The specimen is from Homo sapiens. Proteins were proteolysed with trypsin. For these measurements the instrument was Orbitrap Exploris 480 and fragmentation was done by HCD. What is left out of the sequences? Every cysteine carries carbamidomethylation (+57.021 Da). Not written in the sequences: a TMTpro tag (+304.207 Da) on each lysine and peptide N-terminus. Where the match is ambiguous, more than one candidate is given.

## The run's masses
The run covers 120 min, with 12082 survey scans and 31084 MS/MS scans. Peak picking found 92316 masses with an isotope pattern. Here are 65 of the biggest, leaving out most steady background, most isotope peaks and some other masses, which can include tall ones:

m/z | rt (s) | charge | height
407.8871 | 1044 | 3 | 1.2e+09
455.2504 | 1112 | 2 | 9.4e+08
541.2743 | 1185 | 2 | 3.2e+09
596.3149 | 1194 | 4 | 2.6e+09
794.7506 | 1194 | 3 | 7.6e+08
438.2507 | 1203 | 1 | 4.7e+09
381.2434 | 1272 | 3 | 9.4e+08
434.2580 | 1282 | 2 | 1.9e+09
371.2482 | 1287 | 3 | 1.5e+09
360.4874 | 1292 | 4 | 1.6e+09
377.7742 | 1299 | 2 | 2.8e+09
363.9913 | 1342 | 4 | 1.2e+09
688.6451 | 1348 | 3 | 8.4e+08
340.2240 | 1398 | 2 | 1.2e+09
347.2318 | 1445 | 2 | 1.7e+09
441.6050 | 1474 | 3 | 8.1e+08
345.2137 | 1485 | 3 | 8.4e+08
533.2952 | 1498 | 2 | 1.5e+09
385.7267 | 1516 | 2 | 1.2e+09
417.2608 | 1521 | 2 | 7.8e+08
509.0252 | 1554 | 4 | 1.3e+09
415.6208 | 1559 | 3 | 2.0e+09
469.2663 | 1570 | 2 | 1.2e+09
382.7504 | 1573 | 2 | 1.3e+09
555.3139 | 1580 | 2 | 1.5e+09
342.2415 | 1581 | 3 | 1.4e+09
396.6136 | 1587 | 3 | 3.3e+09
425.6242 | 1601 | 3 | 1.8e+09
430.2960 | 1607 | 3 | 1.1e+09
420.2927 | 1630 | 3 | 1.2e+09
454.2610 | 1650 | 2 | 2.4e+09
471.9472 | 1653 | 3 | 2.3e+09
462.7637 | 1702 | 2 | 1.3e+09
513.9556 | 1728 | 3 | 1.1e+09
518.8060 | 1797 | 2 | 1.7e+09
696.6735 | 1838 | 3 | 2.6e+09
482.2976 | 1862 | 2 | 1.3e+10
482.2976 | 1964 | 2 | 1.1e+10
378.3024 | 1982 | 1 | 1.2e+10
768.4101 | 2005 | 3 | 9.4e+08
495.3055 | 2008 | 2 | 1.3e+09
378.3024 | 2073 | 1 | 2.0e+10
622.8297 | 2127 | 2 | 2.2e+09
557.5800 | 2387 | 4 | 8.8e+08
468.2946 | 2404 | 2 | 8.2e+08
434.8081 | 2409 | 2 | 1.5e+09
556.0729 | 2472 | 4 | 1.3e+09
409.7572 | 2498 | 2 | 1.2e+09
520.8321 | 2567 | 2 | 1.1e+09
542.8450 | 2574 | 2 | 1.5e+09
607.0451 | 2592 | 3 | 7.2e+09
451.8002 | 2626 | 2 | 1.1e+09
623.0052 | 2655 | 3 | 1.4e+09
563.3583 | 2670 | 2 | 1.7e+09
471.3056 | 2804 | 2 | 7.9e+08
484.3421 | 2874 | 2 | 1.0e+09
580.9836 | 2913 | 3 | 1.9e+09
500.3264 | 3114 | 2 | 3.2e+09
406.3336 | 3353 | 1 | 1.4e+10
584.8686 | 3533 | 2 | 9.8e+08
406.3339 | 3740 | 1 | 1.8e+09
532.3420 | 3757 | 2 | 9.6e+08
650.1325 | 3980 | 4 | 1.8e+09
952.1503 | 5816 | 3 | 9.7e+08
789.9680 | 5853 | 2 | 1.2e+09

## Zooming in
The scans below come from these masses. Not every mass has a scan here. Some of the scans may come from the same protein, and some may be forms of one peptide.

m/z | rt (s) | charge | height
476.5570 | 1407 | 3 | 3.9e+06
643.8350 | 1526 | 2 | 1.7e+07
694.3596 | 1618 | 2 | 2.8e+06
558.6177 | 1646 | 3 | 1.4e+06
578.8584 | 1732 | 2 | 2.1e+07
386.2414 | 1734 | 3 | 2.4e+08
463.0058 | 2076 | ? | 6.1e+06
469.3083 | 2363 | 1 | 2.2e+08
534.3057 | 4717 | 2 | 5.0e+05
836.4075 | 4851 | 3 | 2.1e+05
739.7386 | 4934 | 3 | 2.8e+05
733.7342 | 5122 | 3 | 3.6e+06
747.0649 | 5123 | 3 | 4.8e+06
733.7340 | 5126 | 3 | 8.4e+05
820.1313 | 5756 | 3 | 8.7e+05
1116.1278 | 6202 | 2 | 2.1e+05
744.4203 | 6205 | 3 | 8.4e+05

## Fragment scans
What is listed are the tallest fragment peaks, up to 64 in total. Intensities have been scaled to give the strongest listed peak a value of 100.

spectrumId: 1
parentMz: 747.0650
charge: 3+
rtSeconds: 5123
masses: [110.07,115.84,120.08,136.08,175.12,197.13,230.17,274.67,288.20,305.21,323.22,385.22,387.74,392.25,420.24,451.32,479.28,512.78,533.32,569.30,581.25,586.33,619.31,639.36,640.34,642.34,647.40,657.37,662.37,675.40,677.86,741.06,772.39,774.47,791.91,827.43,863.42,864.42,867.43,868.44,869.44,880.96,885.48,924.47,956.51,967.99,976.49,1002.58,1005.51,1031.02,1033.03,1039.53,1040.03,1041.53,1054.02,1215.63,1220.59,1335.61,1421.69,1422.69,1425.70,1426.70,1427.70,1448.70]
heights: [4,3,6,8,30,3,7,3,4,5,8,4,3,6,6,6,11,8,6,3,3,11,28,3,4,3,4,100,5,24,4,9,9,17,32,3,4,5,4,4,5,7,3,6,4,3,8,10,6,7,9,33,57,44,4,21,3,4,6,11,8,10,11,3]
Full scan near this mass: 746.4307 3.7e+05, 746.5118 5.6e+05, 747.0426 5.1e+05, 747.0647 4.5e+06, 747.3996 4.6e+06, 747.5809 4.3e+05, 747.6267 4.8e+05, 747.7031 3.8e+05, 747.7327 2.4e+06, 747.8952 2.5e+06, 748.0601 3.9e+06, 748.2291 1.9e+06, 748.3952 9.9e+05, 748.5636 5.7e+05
Peptide: SSPVVIDASTAIDAPSNLR plus a sodium ion in place of a proton (+21.982 Da), site not determined
Est. probability: 0.90
Runners-up: none found
Peak assignments: 175.12: y1; 197.13: internal PV; 288.20: y2; 305.21: intact tag; 385.22: y3-NH3; 392.25: b1; 479.28: b2; 569.30: y5-NH3; 586.33: y5; 639.36: y6-H2O; 640.34: y6-NH3; 647.40: a4; 657.37: y6; 675.40: b4; 741.06: p-H2O³⁺; 772.39: y7; 774.47: b5; 880.96: y17²⁺; 885.48: y8; 924.47: y18²⁺; 956.51: y9; 1215.63: y12; 1335.61: y13-NH3; 1448.70: y14-NH3

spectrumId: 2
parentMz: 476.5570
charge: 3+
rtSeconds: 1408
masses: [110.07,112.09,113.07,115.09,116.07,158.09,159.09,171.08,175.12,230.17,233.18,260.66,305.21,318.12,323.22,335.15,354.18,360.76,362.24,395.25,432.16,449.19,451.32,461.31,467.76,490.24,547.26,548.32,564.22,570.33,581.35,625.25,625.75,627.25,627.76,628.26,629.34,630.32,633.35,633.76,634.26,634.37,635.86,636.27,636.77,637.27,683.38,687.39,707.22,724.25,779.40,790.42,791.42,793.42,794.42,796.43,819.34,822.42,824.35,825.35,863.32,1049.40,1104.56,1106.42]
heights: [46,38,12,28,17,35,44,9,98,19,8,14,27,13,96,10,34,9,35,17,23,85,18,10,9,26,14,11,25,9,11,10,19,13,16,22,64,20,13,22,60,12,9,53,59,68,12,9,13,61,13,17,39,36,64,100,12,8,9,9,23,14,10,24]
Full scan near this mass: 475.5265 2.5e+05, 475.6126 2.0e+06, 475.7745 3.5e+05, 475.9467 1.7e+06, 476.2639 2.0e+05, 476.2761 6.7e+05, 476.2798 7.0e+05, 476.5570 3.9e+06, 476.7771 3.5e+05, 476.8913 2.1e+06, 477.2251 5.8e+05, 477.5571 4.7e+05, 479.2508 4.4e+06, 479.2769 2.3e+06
Peptide: GWRCDNCR
Est. probability: 0.99
Runners-up: none found
Peak assignments: 112.09: imm(R-NH3); 158.09: y1-NH3; 159.09: imm(W); 175.12: y1; 305.21: intact tag; 318.12: y2-NH3; 335.15: y2; 362.24: b1; 432.16: y3-NH3; 449.19: y3; 490.24: b5²⁺; 547.26: b6²⁺; 548.32: b2; 564.22: y4; 687.39: b3-NH3; 707.22: y5-NH3; 724.25: y5; 863.32: y6-NH3; 1049.40: y7-NH3

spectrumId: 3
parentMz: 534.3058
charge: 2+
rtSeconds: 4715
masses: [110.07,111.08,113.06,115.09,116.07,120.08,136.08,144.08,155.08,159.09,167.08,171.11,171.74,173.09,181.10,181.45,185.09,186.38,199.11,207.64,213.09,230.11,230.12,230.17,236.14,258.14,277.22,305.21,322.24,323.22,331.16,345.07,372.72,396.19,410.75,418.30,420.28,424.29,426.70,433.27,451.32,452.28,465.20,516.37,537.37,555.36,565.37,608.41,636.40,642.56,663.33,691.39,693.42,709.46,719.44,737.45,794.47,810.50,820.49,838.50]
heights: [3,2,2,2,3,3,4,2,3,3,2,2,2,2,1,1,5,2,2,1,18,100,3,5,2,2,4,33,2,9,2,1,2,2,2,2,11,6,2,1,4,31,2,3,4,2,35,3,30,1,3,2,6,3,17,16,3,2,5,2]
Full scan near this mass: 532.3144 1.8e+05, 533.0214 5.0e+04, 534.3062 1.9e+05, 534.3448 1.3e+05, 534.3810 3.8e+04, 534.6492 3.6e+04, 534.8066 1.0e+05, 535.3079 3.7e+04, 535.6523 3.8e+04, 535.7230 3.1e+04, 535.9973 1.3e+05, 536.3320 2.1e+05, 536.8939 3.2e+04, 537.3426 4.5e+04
Peptide: FLATTPN
Est. probability: 0.90
Runners-up: none found
Peak assignments: 120.08: imm(F); 155.08: internal AT-H2O; 171.11: internal TP-CO; 173.09: internal AT; 181.10: internal TP-H2O; 199.11: internal TP; 213.09: y2-NH3; 230.11: y2; 305.21: intact tag; 331.16: y3; 424.29: a1; 452.28: b1; 537.37: a2; 565.37: b2; 608.41: a3; 636.40: b3; 709.46: a4; 719.44: b4-H2O; 737.45: b4; 810.50: a5; 820.49: b5-H2O; 838.50: b5

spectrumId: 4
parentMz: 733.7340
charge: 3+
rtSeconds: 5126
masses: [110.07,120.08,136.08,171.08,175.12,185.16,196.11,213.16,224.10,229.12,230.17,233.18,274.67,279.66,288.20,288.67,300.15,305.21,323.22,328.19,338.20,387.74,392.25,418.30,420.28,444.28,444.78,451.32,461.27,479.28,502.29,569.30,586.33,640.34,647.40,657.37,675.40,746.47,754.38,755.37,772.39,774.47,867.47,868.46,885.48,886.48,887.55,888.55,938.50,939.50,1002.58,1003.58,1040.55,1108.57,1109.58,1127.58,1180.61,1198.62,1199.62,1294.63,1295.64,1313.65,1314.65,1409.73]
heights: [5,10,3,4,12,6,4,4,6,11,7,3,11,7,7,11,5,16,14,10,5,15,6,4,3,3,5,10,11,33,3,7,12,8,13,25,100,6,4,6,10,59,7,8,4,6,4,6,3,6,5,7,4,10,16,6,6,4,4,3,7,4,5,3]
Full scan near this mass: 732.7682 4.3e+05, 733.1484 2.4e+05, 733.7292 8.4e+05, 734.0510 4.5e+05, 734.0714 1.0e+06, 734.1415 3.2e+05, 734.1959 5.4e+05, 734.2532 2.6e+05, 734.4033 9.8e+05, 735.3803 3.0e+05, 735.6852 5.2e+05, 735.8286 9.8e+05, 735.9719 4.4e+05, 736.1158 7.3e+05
Peptide: SSPVVIDAST(-h2o)AIDAPSNLR
Est. probability: 0.40
Runners-up: SSPVVIDAS(-h2o)TAIDAPSNLR (confidence 0.40)
The fragments leave the site open.
Peak assignments under the best match: 171.08: internal ST(-h2o); 175.12: y1; 185.16: internal VI-CO; 213.16: internal VI; 229.12: internal ID; 288.20: y2; 300.15: internal IDA; 305.21: intact tag; 328.19: internal VID; 392.25: b1; 461.27: b2-H2O; 479.28: b2; 569.30: y5-NH3; 586.33: y5; 640.34: y6-NH3; 647.40: a4; 657.37: y6; 675.40: b4; 746.47: a5; 754.38: y7-H2O; 755.37: y7-NH3; 772.39: y7; 774.47: b5; 867.47: y8-H2O; 868.46: y8-H2O isotope; 885.48: y8; 887.55: b6; 938.50: y9-H2O; 1002.58: b7; 1003.58: b7 isotope; 1108.57: y11-H2O; 1294.63: y13-H2O

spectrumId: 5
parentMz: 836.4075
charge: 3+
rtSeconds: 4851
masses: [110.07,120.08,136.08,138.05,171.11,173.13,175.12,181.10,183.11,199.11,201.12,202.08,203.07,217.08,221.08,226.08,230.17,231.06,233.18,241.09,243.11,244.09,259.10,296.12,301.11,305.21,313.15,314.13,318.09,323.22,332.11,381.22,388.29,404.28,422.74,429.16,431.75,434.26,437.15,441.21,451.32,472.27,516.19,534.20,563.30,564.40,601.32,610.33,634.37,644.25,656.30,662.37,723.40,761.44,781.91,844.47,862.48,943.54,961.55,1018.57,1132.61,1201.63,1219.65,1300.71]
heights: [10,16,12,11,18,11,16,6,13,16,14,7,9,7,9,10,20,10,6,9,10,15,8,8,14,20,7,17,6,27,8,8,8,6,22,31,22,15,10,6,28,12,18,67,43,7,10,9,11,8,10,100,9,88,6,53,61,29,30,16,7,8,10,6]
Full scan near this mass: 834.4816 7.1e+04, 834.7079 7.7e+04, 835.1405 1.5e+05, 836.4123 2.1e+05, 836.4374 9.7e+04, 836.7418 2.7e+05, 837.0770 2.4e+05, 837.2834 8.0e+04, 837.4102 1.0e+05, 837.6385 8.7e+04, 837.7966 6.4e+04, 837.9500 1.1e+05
Peptide: EEVVTVGNSVNEGLNQPTDDS
Est. probability: 0.99
Runners-up: none found
Peak assignments: 171.11: internal GL; 173.13: internal VT-CO; 181.10: internal PT-H2O; 183.11: internal VT-H2O; 199.11: internal PT; 201.12: internal VT; 202.08: internal NS; 203.07: y2-H2O; 217.08: internal TD; 221.08: y2; 226.08: internal NE-H2O; 231.06: internal DD; 241.09: internal GNS-H2O; 243.11: internal NQ; 244.09: internal NE; 259.10: internal GNS; 296.12: internal PTD-H2O; 301.11: internal NEG; 305.21: intact tag; 314.13: internal PTD; 318.09: y3-H2O; 332.11: internal TDD; 429.16: internal PTDD; 434.26: b1; 437.15: y4; 441.21: internal NQPT; 516.19: y5-H2O; 534.20: y5; 563.30: b2; 634.37: a3; 644.25: y6-H2O; 662.37: b3; 761.44: b4; 844.47: b5-H2O; 862.48: b5; 943.54: b6-H2O; 961.55: b6; 1018.57: b7; 1132.61: b8; 1201.63: b9-H2O; 1219.65: b9; 1300.71: b10-H2O

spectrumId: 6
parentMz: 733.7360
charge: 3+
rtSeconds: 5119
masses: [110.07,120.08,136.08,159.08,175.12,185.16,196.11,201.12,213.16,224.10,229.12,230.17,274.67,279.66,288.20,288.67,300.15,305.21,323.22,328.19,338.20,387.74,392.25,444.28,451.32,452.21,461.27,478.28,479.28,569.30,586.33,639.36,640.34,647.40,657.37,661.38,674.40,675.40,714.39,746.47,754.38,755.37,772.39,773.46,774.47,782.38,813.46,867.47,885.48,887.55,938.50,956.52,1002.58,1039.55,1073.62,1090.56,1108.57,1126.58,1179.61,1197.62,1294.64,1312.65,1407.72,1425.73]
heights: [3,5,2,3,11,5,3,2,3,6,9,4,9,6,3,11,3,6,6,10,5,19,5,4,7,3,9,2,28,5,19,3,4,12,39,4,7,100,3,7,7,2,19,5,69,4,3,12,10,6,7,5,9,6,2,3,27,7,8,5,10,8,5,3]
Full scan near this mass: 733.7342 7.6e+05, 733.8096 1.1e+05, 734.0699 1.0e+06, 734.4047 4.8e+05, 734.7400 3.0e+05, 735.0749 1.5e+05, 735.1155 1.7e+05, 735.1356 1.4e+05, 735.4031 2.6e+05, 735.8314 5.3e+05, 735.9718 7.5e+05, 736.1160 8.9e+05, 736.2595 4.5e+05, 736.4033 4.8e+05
Against scan 1, this peptide measures about 39.99 Da lighter. Recurring here: scan 1's b5, y1, y2, y5, y6, y7, y8 and y9.
Peptide: SSPVVIDAST(-h2o)AIDAPSNLR
Est. probability: 0.80
Runners-up: SSPVVIDAS(-h2o)TAIDAPSNLR (confidence 0.05)
The fragments leave the site open.
Peak assignments under the best match: 159.08: internal AS; 175.12: y1; 185.16: internal VI-CO; 201.12: internal ID-CO; 213.16: internal VI; 229.12: internal ID; 288.20: y2; 300.15: internal IDA; 305.21: intact tag; 328.19: internal VID; 392.25: b1; 461.27: b2-H2O; 479.28: b2; 569.30: y5-NH3; 586.33: y5; 639.36: y6-H2O; 640.34: y6-NH3; 647.40: a4; 657.37: y6; 675.40: b4; 746.47: a5; 754.38: y7-H2O; 755.37: y7-NH3; 772.39: y7; 774.47: b5; 867.47: y8-H2O; 885.48: y8; 887.55: b6; 938.50: y9-H2O; 956.52: y9; 1002.58: b7; 1039.55: y10; 1073.62: b8; 1108.57: y11-H2O; 1126.58: y11; 1179.61: y12-H2O; 1197.62: y12; 1294.64: y13-H2O; 1312.65: y13; 1407.72: y14-H2O; 1425.73: y14

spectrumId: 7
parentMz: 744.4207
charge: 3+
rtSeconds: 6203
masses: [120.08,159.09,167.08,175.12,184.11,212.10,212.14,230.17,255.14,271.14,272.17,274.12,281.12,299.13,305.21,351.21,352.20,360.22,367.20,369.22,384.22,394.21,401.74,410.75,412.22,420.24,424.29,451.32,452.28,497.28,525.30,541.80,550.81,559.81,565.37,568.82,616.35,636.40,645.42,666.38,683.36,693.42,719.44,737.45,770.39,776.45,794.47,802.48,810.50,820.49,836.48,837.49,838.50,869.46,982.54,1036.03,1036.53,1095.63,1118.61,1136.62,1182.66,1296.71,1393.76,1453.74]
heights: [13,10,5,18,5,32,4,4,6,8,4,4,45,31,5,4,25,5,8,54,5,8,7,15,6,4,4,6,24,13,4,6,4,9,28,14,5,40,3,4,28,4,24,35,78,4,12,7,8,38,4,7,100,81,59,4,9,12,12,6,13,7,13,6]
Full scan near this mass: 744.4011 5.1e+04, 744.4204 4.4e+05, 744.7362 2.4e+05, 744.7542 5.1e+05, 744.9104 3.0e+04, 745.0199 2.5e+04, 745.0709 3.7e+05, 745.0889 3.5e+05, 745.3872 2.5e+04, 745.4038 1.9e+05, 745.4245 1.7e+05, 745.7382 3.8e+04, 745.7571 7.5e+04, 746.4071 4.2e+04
Compared with scan 3, the neutral mass is about 1163.64 Da heavier. The peaks in common include that scan's b1, b2, b3, b4 and b5. Moved by the same mass: scan 3's y2 to 1393.76 (y12 here).
Peptide: FLATTPNSLLVSWQPPR
Est. probability: 0.99
Runners-up: none found
Peak assignments: 120.08: imm(F); 159.09: imm(W); 175.12: y1; 184.11: internal PN-CO; 212.10: internal PN; 255.14: y2-NH3; 272.17: y2; 274.12: internal SW; 281.12: internal PNS-H2O; 299.13: internal PNS; 305.21: intact tag; 351.21: y3-H2O; 352.20: y3-NH3; 369.22: y3; 412.22: internal PNSL; 424.29: a1; 452.28: b1; 497.28: y4; 525.30: internal PNSLL; 565.37: b2; 636.40: b3; 683.36: y5; 719.44: b4-H2O; 737.45: b4; 770.39: y6; 810.50: a5; 820.49: b5-H2O; 838.50: b5; 869.46: y7; 982.54: y8; 1095.63: y9; 1118.61: b8-H2O; 1136.62: b8; 1182.66: y10; 1296.71: y11; 1393.76: y12

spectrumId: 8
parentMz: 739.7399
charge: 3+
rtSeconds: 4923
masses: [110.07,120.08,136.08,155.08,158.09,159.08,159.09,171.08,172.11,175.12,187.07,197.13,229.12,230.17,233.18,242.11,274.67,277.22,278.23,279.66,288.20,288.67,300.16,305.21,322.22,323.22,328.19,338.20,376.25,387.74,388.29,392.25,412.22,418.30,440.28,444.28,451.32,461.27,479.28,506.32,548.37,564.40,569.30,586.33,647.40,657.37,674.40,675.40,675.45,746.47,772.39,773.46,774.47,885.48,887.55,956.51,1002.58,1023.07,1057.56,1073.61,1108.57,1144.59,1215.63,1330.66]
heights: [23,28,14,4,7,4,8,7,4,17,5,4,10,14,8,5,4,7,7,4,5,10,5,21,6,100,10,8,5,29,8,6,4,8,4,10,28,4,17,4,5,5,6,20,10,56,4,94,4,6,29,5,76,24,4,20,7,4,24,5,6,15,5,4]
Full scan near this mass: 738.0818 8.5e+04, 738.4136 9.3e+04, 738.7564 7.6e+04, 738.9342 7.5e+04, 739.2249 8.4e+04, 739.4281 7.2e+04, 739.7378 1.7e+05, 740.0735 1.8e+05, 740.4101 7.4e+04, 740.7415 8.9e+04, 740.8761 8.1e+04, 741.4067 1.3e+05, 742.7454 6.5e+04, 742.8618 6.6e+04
Against scan 1, the neutral mass is about 21.98 Da lighter. Recurring here: that scan's y1, y2, y5, y6, y7, y8, y9 and y12.
Peptide: SSPVVIDASTAIDAPSNLR
Est. probability: 0.99
Runners-up: none found
Peak assignments: 158.09: y1-NH3; 159.08: internal AS; 175.12: y1; 187.07: internal DA; 197.13: internal PV; 229.12: internal ID; 288.20: y2; 300.16: internal IDA; 305.21: intact tag; 328.19: internal VID; 392.25: b1; 412.22: internal PSNL; 461.27: b2-H2O; 479.28: b2; 569.30: y5-NH3; 586.33: y5; 647.40: a4; 657.37: y6; 675.40: b4; 746.47: a5; 772.39: y7; 774.47: b5; 885.48: y8; 887.55: b6; 956.51: y9; 1002.58: b7; 1057.56: y10; 1073.61: b8; 1144.59: y11; 1215.63: y12; 1330.66: y13

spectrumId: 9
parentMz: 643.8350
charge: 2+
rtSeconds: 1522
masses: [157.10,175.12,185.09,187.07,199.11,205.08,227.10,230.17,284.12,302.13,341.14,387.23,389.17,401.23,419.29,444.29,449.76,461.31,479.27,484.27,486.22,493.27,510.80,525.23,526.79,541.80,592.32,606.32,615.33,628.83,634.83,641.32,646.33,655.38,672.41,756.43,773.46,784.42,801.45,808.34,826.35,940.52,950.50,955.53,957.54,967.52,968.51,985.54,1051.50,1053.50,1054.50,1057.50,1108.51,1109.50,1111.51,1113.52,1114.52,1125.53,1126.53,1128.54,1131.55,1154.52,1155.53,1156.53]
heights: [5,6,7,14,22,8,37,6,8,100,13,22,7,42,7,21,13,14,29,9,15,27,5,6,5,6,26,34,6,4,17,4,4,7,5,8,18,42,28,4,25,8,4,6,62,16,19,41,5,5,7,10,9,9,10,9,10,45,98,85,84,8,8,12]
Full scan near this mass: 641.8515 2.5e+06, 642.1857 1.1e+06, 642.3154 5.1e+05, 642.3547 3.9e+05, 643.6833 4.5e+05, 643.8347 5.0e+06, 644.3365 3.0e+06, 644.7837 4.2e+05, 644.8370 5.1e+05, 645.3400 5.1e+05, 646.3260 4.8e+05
Peptide: RPGGEPSPEG
Est. probability: 0.99
Runners-up: none found
Peak assignments: 187.07: y2-H2O; 205.08: y2; 284.12: y3-H2O; 302.13: y3; 341.14: internal PGGE; 389.17: y4; 401.23: b5²⁺; 449.76: b6²⁺; 461.31: b1; 484.27: b7-H2O²⁺; 486.22: y5; 493.27: b7²⁺; 525.23: internal PGGEPS; 541.80: b8²⁺; 606.32: b9²⁺; 634.83: p-H2O²⁺; 655.38: b4-NH3; 672.41: b4; 773.46: a5; 784.42: b5-NH3; 801.45: b5; 808.34: y9-H2O; 826.35: y9; 957.54: a7; 967.52: b7-H2O; 968.51: b7-NH3; 985.54: b7

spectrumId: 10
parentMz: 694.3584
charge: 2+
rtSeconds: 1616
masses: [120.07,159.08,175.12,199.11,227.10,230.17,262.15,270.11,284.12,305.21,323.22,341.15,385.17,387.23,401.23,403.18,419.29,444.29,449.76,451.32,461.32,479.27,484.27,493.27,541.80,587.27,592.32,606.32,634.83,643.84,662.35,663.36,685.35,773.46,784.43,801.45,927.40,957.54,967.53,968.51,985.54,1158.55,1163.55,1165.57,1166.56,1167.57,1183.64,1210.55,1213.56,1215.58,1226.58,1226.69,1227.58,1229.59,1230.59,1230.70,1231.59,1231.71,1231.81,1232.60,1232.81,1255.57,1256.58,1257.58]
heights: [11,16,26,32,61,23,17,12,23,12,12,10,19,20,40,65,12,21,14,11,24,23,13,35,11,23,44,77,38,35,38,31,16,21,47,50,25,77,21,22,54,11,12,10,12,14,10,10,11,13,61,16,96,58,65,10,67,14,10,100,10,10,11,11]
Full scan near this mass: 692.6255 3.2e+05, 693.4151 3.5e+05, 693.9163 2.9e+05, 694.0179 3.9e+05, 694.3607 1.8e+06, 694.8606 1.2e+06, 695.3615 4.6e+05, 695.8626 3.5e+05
Compared with scan 9, the neutral mass is about 101.05 Da heavier. The peaks in common include that scan's b1, b5, b5²⁺, b6²⁺, b7, b7²⁺, b8²⁺ and b9²⁺. Moved by the same mass: that scan's y3 to 403.18 (y4 here), y5 to 587.27 (y6 here), y9 to 927.40 (y10 here).
Peptide: RPGGEPSPEGT
Est. probability: 0.99
Runners-up: none found
Peak assignments: 120.07: y1; 159.08: y2-H2O; 284.12: internal GEP; 305.21: intact tag; 341.15: internal PGGE; 385.17: y4-H2O; 401.23: b5²⁺; 403.18: y4; 449.76: b6²⁺; 461.32: b1; 484.27: b7-H2O²⁺; 493.27: b7²⁺; 541.80: b8²⁺; 587.27: y6; 606.32: b9²⁺; 634.83: b10²⁺; 685.35: p-H2O²⁺; 773.46: a5; 784.43: b5-NH3; 801.45: b5; 927.40: y10; 957.54: a7; 967.53: b7-H2O; 968.51: b7-NH3; 985.54: b7

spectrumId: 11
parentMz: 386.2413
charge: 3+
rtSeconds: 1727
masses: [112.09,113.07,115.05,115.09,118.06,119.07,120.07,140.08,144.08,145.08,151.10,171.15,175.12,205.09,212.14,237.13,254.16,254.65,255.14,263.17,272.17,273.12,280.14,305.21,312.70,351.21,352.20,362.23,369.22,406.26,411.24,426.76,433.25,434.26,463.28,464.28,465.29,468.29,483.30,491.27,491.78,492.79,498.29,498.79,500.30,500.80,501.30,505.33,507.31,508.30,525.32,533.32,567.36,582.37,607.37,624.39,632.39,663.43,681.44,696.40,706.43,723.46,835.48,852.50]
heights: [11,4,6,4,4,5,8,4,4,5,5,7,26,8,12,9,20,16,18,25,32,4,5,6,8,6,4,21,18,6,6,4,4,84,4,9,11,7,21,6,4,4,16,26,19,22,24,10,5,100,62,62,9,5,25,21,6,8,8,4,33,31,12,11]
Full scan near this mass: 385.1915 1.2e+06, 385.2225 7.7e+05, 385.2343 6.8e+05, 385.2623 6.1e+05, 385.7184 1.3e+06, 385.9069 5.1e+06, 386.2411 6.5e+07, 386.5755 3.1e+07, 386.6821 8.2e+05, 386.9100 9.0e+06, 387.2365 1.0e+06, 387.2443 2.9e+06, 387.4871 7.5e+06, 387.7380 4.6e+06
Peptide: EVVPRPR
Est. probability: 0.98
Runners-up: none found
Peak assignments: 112.09: imm(R-NH3); 175.12: y1; 254.16: y2-H2O; 254.65: y4-NH3²⁺; 255.14: y2-NH3; 263.17: y4²⁺; 272.17: y2; 305.21: intact tag; 312.70: y5²⁺; 351.21: internal PRP; 362.23: y6²⁺; 406.26: a1; 411.24: y3-NH3; 434.26: b1; 505.33: a2; 507.31: y4-H2O; 508.30: y4-NH3; 525.32: y4; 533.32: b2; 607.37: y5-NH3; 624.39: y5; 632.39: b3; 706.43: y6-NH3; 723.46: y6

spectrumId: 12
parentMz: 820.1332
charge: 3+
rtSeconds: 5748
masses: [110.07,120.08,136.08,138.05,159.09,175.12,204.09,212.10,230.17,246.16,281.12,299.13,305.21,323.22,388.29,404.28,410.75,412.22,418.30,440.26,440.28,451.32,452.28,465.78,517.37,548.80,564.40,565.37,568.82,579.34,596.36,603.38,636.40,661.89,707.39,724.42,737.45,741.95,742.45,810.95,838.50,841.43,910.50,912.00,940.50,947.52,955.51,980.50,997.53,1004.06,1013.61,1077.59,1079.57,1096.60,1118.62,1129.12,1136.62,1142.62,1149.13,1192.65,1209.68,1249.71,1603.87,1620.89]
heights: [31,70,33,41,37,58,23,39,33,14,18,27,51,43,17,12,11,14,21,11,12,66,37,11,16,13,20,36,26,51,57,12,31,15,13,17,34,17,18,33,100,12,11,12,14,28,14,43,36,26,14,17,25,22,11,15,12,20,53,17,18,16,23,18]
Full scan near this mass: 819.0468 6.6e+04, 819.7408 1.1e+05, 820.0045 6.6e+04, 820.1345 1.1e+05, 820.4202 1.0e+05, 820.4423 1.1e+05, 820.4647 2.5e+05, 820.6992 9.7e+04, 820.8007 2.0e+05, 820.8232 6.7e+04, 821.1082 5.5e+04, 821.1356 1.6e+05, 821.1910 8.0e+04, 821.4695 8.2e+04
Compared with scan 7, this peptide measures about 227.14 Da heavier. The peaks in common include scan 7's b1, b2, b3, b4, b5, b8 and y1. Moved by the same mass: scan 7's y3 to 596.36 (y5 here), y4 to 724.42 (y6 here), y5 to 910.50 (y7 here), y6 to 997.53 (y8 here), y7 to 1096.60 (y9 here).
Peptide: FLATTPNSLLVSWQPPRAR
Est. probability: 0.99
Runners-up: none found
Peak assignments: 120.08: imm(F); 159.09: imm(W); 175.12: y1; 212.10: internal PN; 246.16: y2; 281.12: internal PNS-H2O; 299.13: internal PNS; 305.21: intact tag; 412.22: internal PNSL; 452.28: b1; 548.80: y9²⁺; 565.37: b2; 579.34: y5-NH3; 596.36: y5; 636.40: b3; 661.89: y11²⁺; 707.39: y6-NH3; 724.42: y6; 737.45: b4; 810.95: y14²⁺; 838.50: b5; 910.50: y7; 912.00: y16²⁺; 947.52: y17²⁺; 980.50: y8-NH3; 997.53: y8; 1004.06: y18²⁺; 1079.57: y9-NH3; 1096.60: y9; 1118.62: b8-H2O; 1136.62: b8; 1192.65: y10-NH3; 1209.68: y10; 1249.71: b9; 1603.87: y14-NH3; 1620.89: y14

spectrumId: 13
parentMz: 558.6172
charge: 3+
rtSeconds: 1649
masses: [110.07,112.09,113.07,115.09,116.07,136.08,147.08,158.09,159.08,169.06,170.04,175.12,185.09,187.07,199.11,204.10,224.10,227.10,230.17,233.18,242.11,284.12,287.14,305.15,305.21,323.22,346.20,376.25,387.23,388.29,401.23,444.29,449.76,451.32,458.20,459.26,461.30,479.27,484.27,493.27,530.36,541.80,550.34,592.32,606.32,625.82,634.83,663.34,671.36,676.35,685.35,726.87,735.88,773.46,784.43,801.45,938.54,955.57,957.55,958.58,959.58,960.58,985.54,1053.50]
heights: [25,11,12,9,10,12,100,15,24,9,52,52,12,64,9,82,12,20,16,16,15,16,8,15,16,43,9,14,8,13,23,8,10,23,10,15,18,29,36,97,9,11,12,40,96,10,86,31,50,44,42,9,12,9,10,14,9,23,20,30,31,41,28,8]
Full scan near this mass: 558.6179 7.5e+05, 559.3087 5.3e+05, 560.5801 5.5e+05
Relative to scan 10, the neutral mass is about 286.13 Da heavier. Recurring here: that scan's b5, b5²⁺, b6²⁺, b7, b7²⁺, b8²⁺, b9²⁺ and b10²⁺.
Peptide: RPGGEPSPEGTTGQ
Est. probability: 0.99
Runners-up: none found
Peak assignments: 112.09: imm(R-NH3); 147.08: y1; 159.08: internal GT; 185.09: internal PS; 187.07: y2-NH3; 199.11: internal EP-CO; 204.10: y2; 227.10: internal EP; 284.12: internal GEP; 287.14: y3-H2O; 305.15: y3; 305.21: intact tag; 401.23: b5²⁺; 449.76: b6²⁺; 484.27: b7-H2O²⁺; 493.27: b7²⁺; 541.80: b8²⁺; 606.32: b9²⁺; 625.82: b10-H2O²⁺; 634.83: b10²⁺; 676.35: b11-H2O²⁺; 685.35: b11²⁺; 726.87: b12-H2O²⁺; 735.88: b12²⁺; 773.46: a5; 784.43: b5-NH3; 801.45: b5; 957.55: a7; 985.54: b7

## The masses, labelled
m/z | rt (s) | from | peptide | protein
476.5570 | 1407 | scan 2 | GWRCDNCR | FN1
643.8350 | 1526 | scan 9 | RPGGEPSPEG | FN1
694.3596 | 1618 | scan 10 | RPGGEPSPEGT | FN1
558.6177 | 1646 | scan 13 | RPGGEPSPEGTTGQ | FN1
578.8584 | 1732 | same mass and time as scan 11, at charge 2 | EVVPRPR | FN1
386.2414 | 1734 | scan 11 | EVVPRPR | FN1
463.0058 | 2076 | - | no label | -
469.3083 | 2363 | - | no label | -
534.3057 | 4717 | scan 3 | FLATTPN | FN1
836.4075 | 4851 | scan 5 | EEVVTVGNSVNEGLNQPTDDS | FN1
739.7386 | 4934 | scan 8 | SSPVVIDASTAIDAPSNLR | FN1
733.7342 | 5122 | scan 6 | SSPVVIDAST(-h2o)AIDAPSNLR (site uncertain) | FN1
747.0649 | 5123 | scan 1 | SSPVVIDASTAIDAPSNLR with a sodium ion in place of a proton (+21.982 Da); the site is not settled | FN1
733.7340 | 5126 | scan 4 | SSPVVIDAST(-h2o)AIDAPSNLR (only a guess) | FN1, if the peptide is right
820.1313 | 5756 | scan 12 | FLATTPNSLLVSWQPPRAR | FN1
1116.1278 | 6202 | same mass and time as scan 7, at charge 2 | FLATTPNSLLVSWQPPR | FN1
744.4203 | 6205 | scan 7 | FLATTPNSLLVSWQPPR | FN1

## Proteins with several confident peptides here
- Scans 1, 2, 3, 5, 6, 7, 8, 9, 10, 11, 12 and 13: 10 peptides of Fibronectin (FN1, P02751). These scans cover residues 1983-2020, 2037-2043, 2276-2296 and 2418-2439 of its 2477 residues. Scan 4 may belong here too.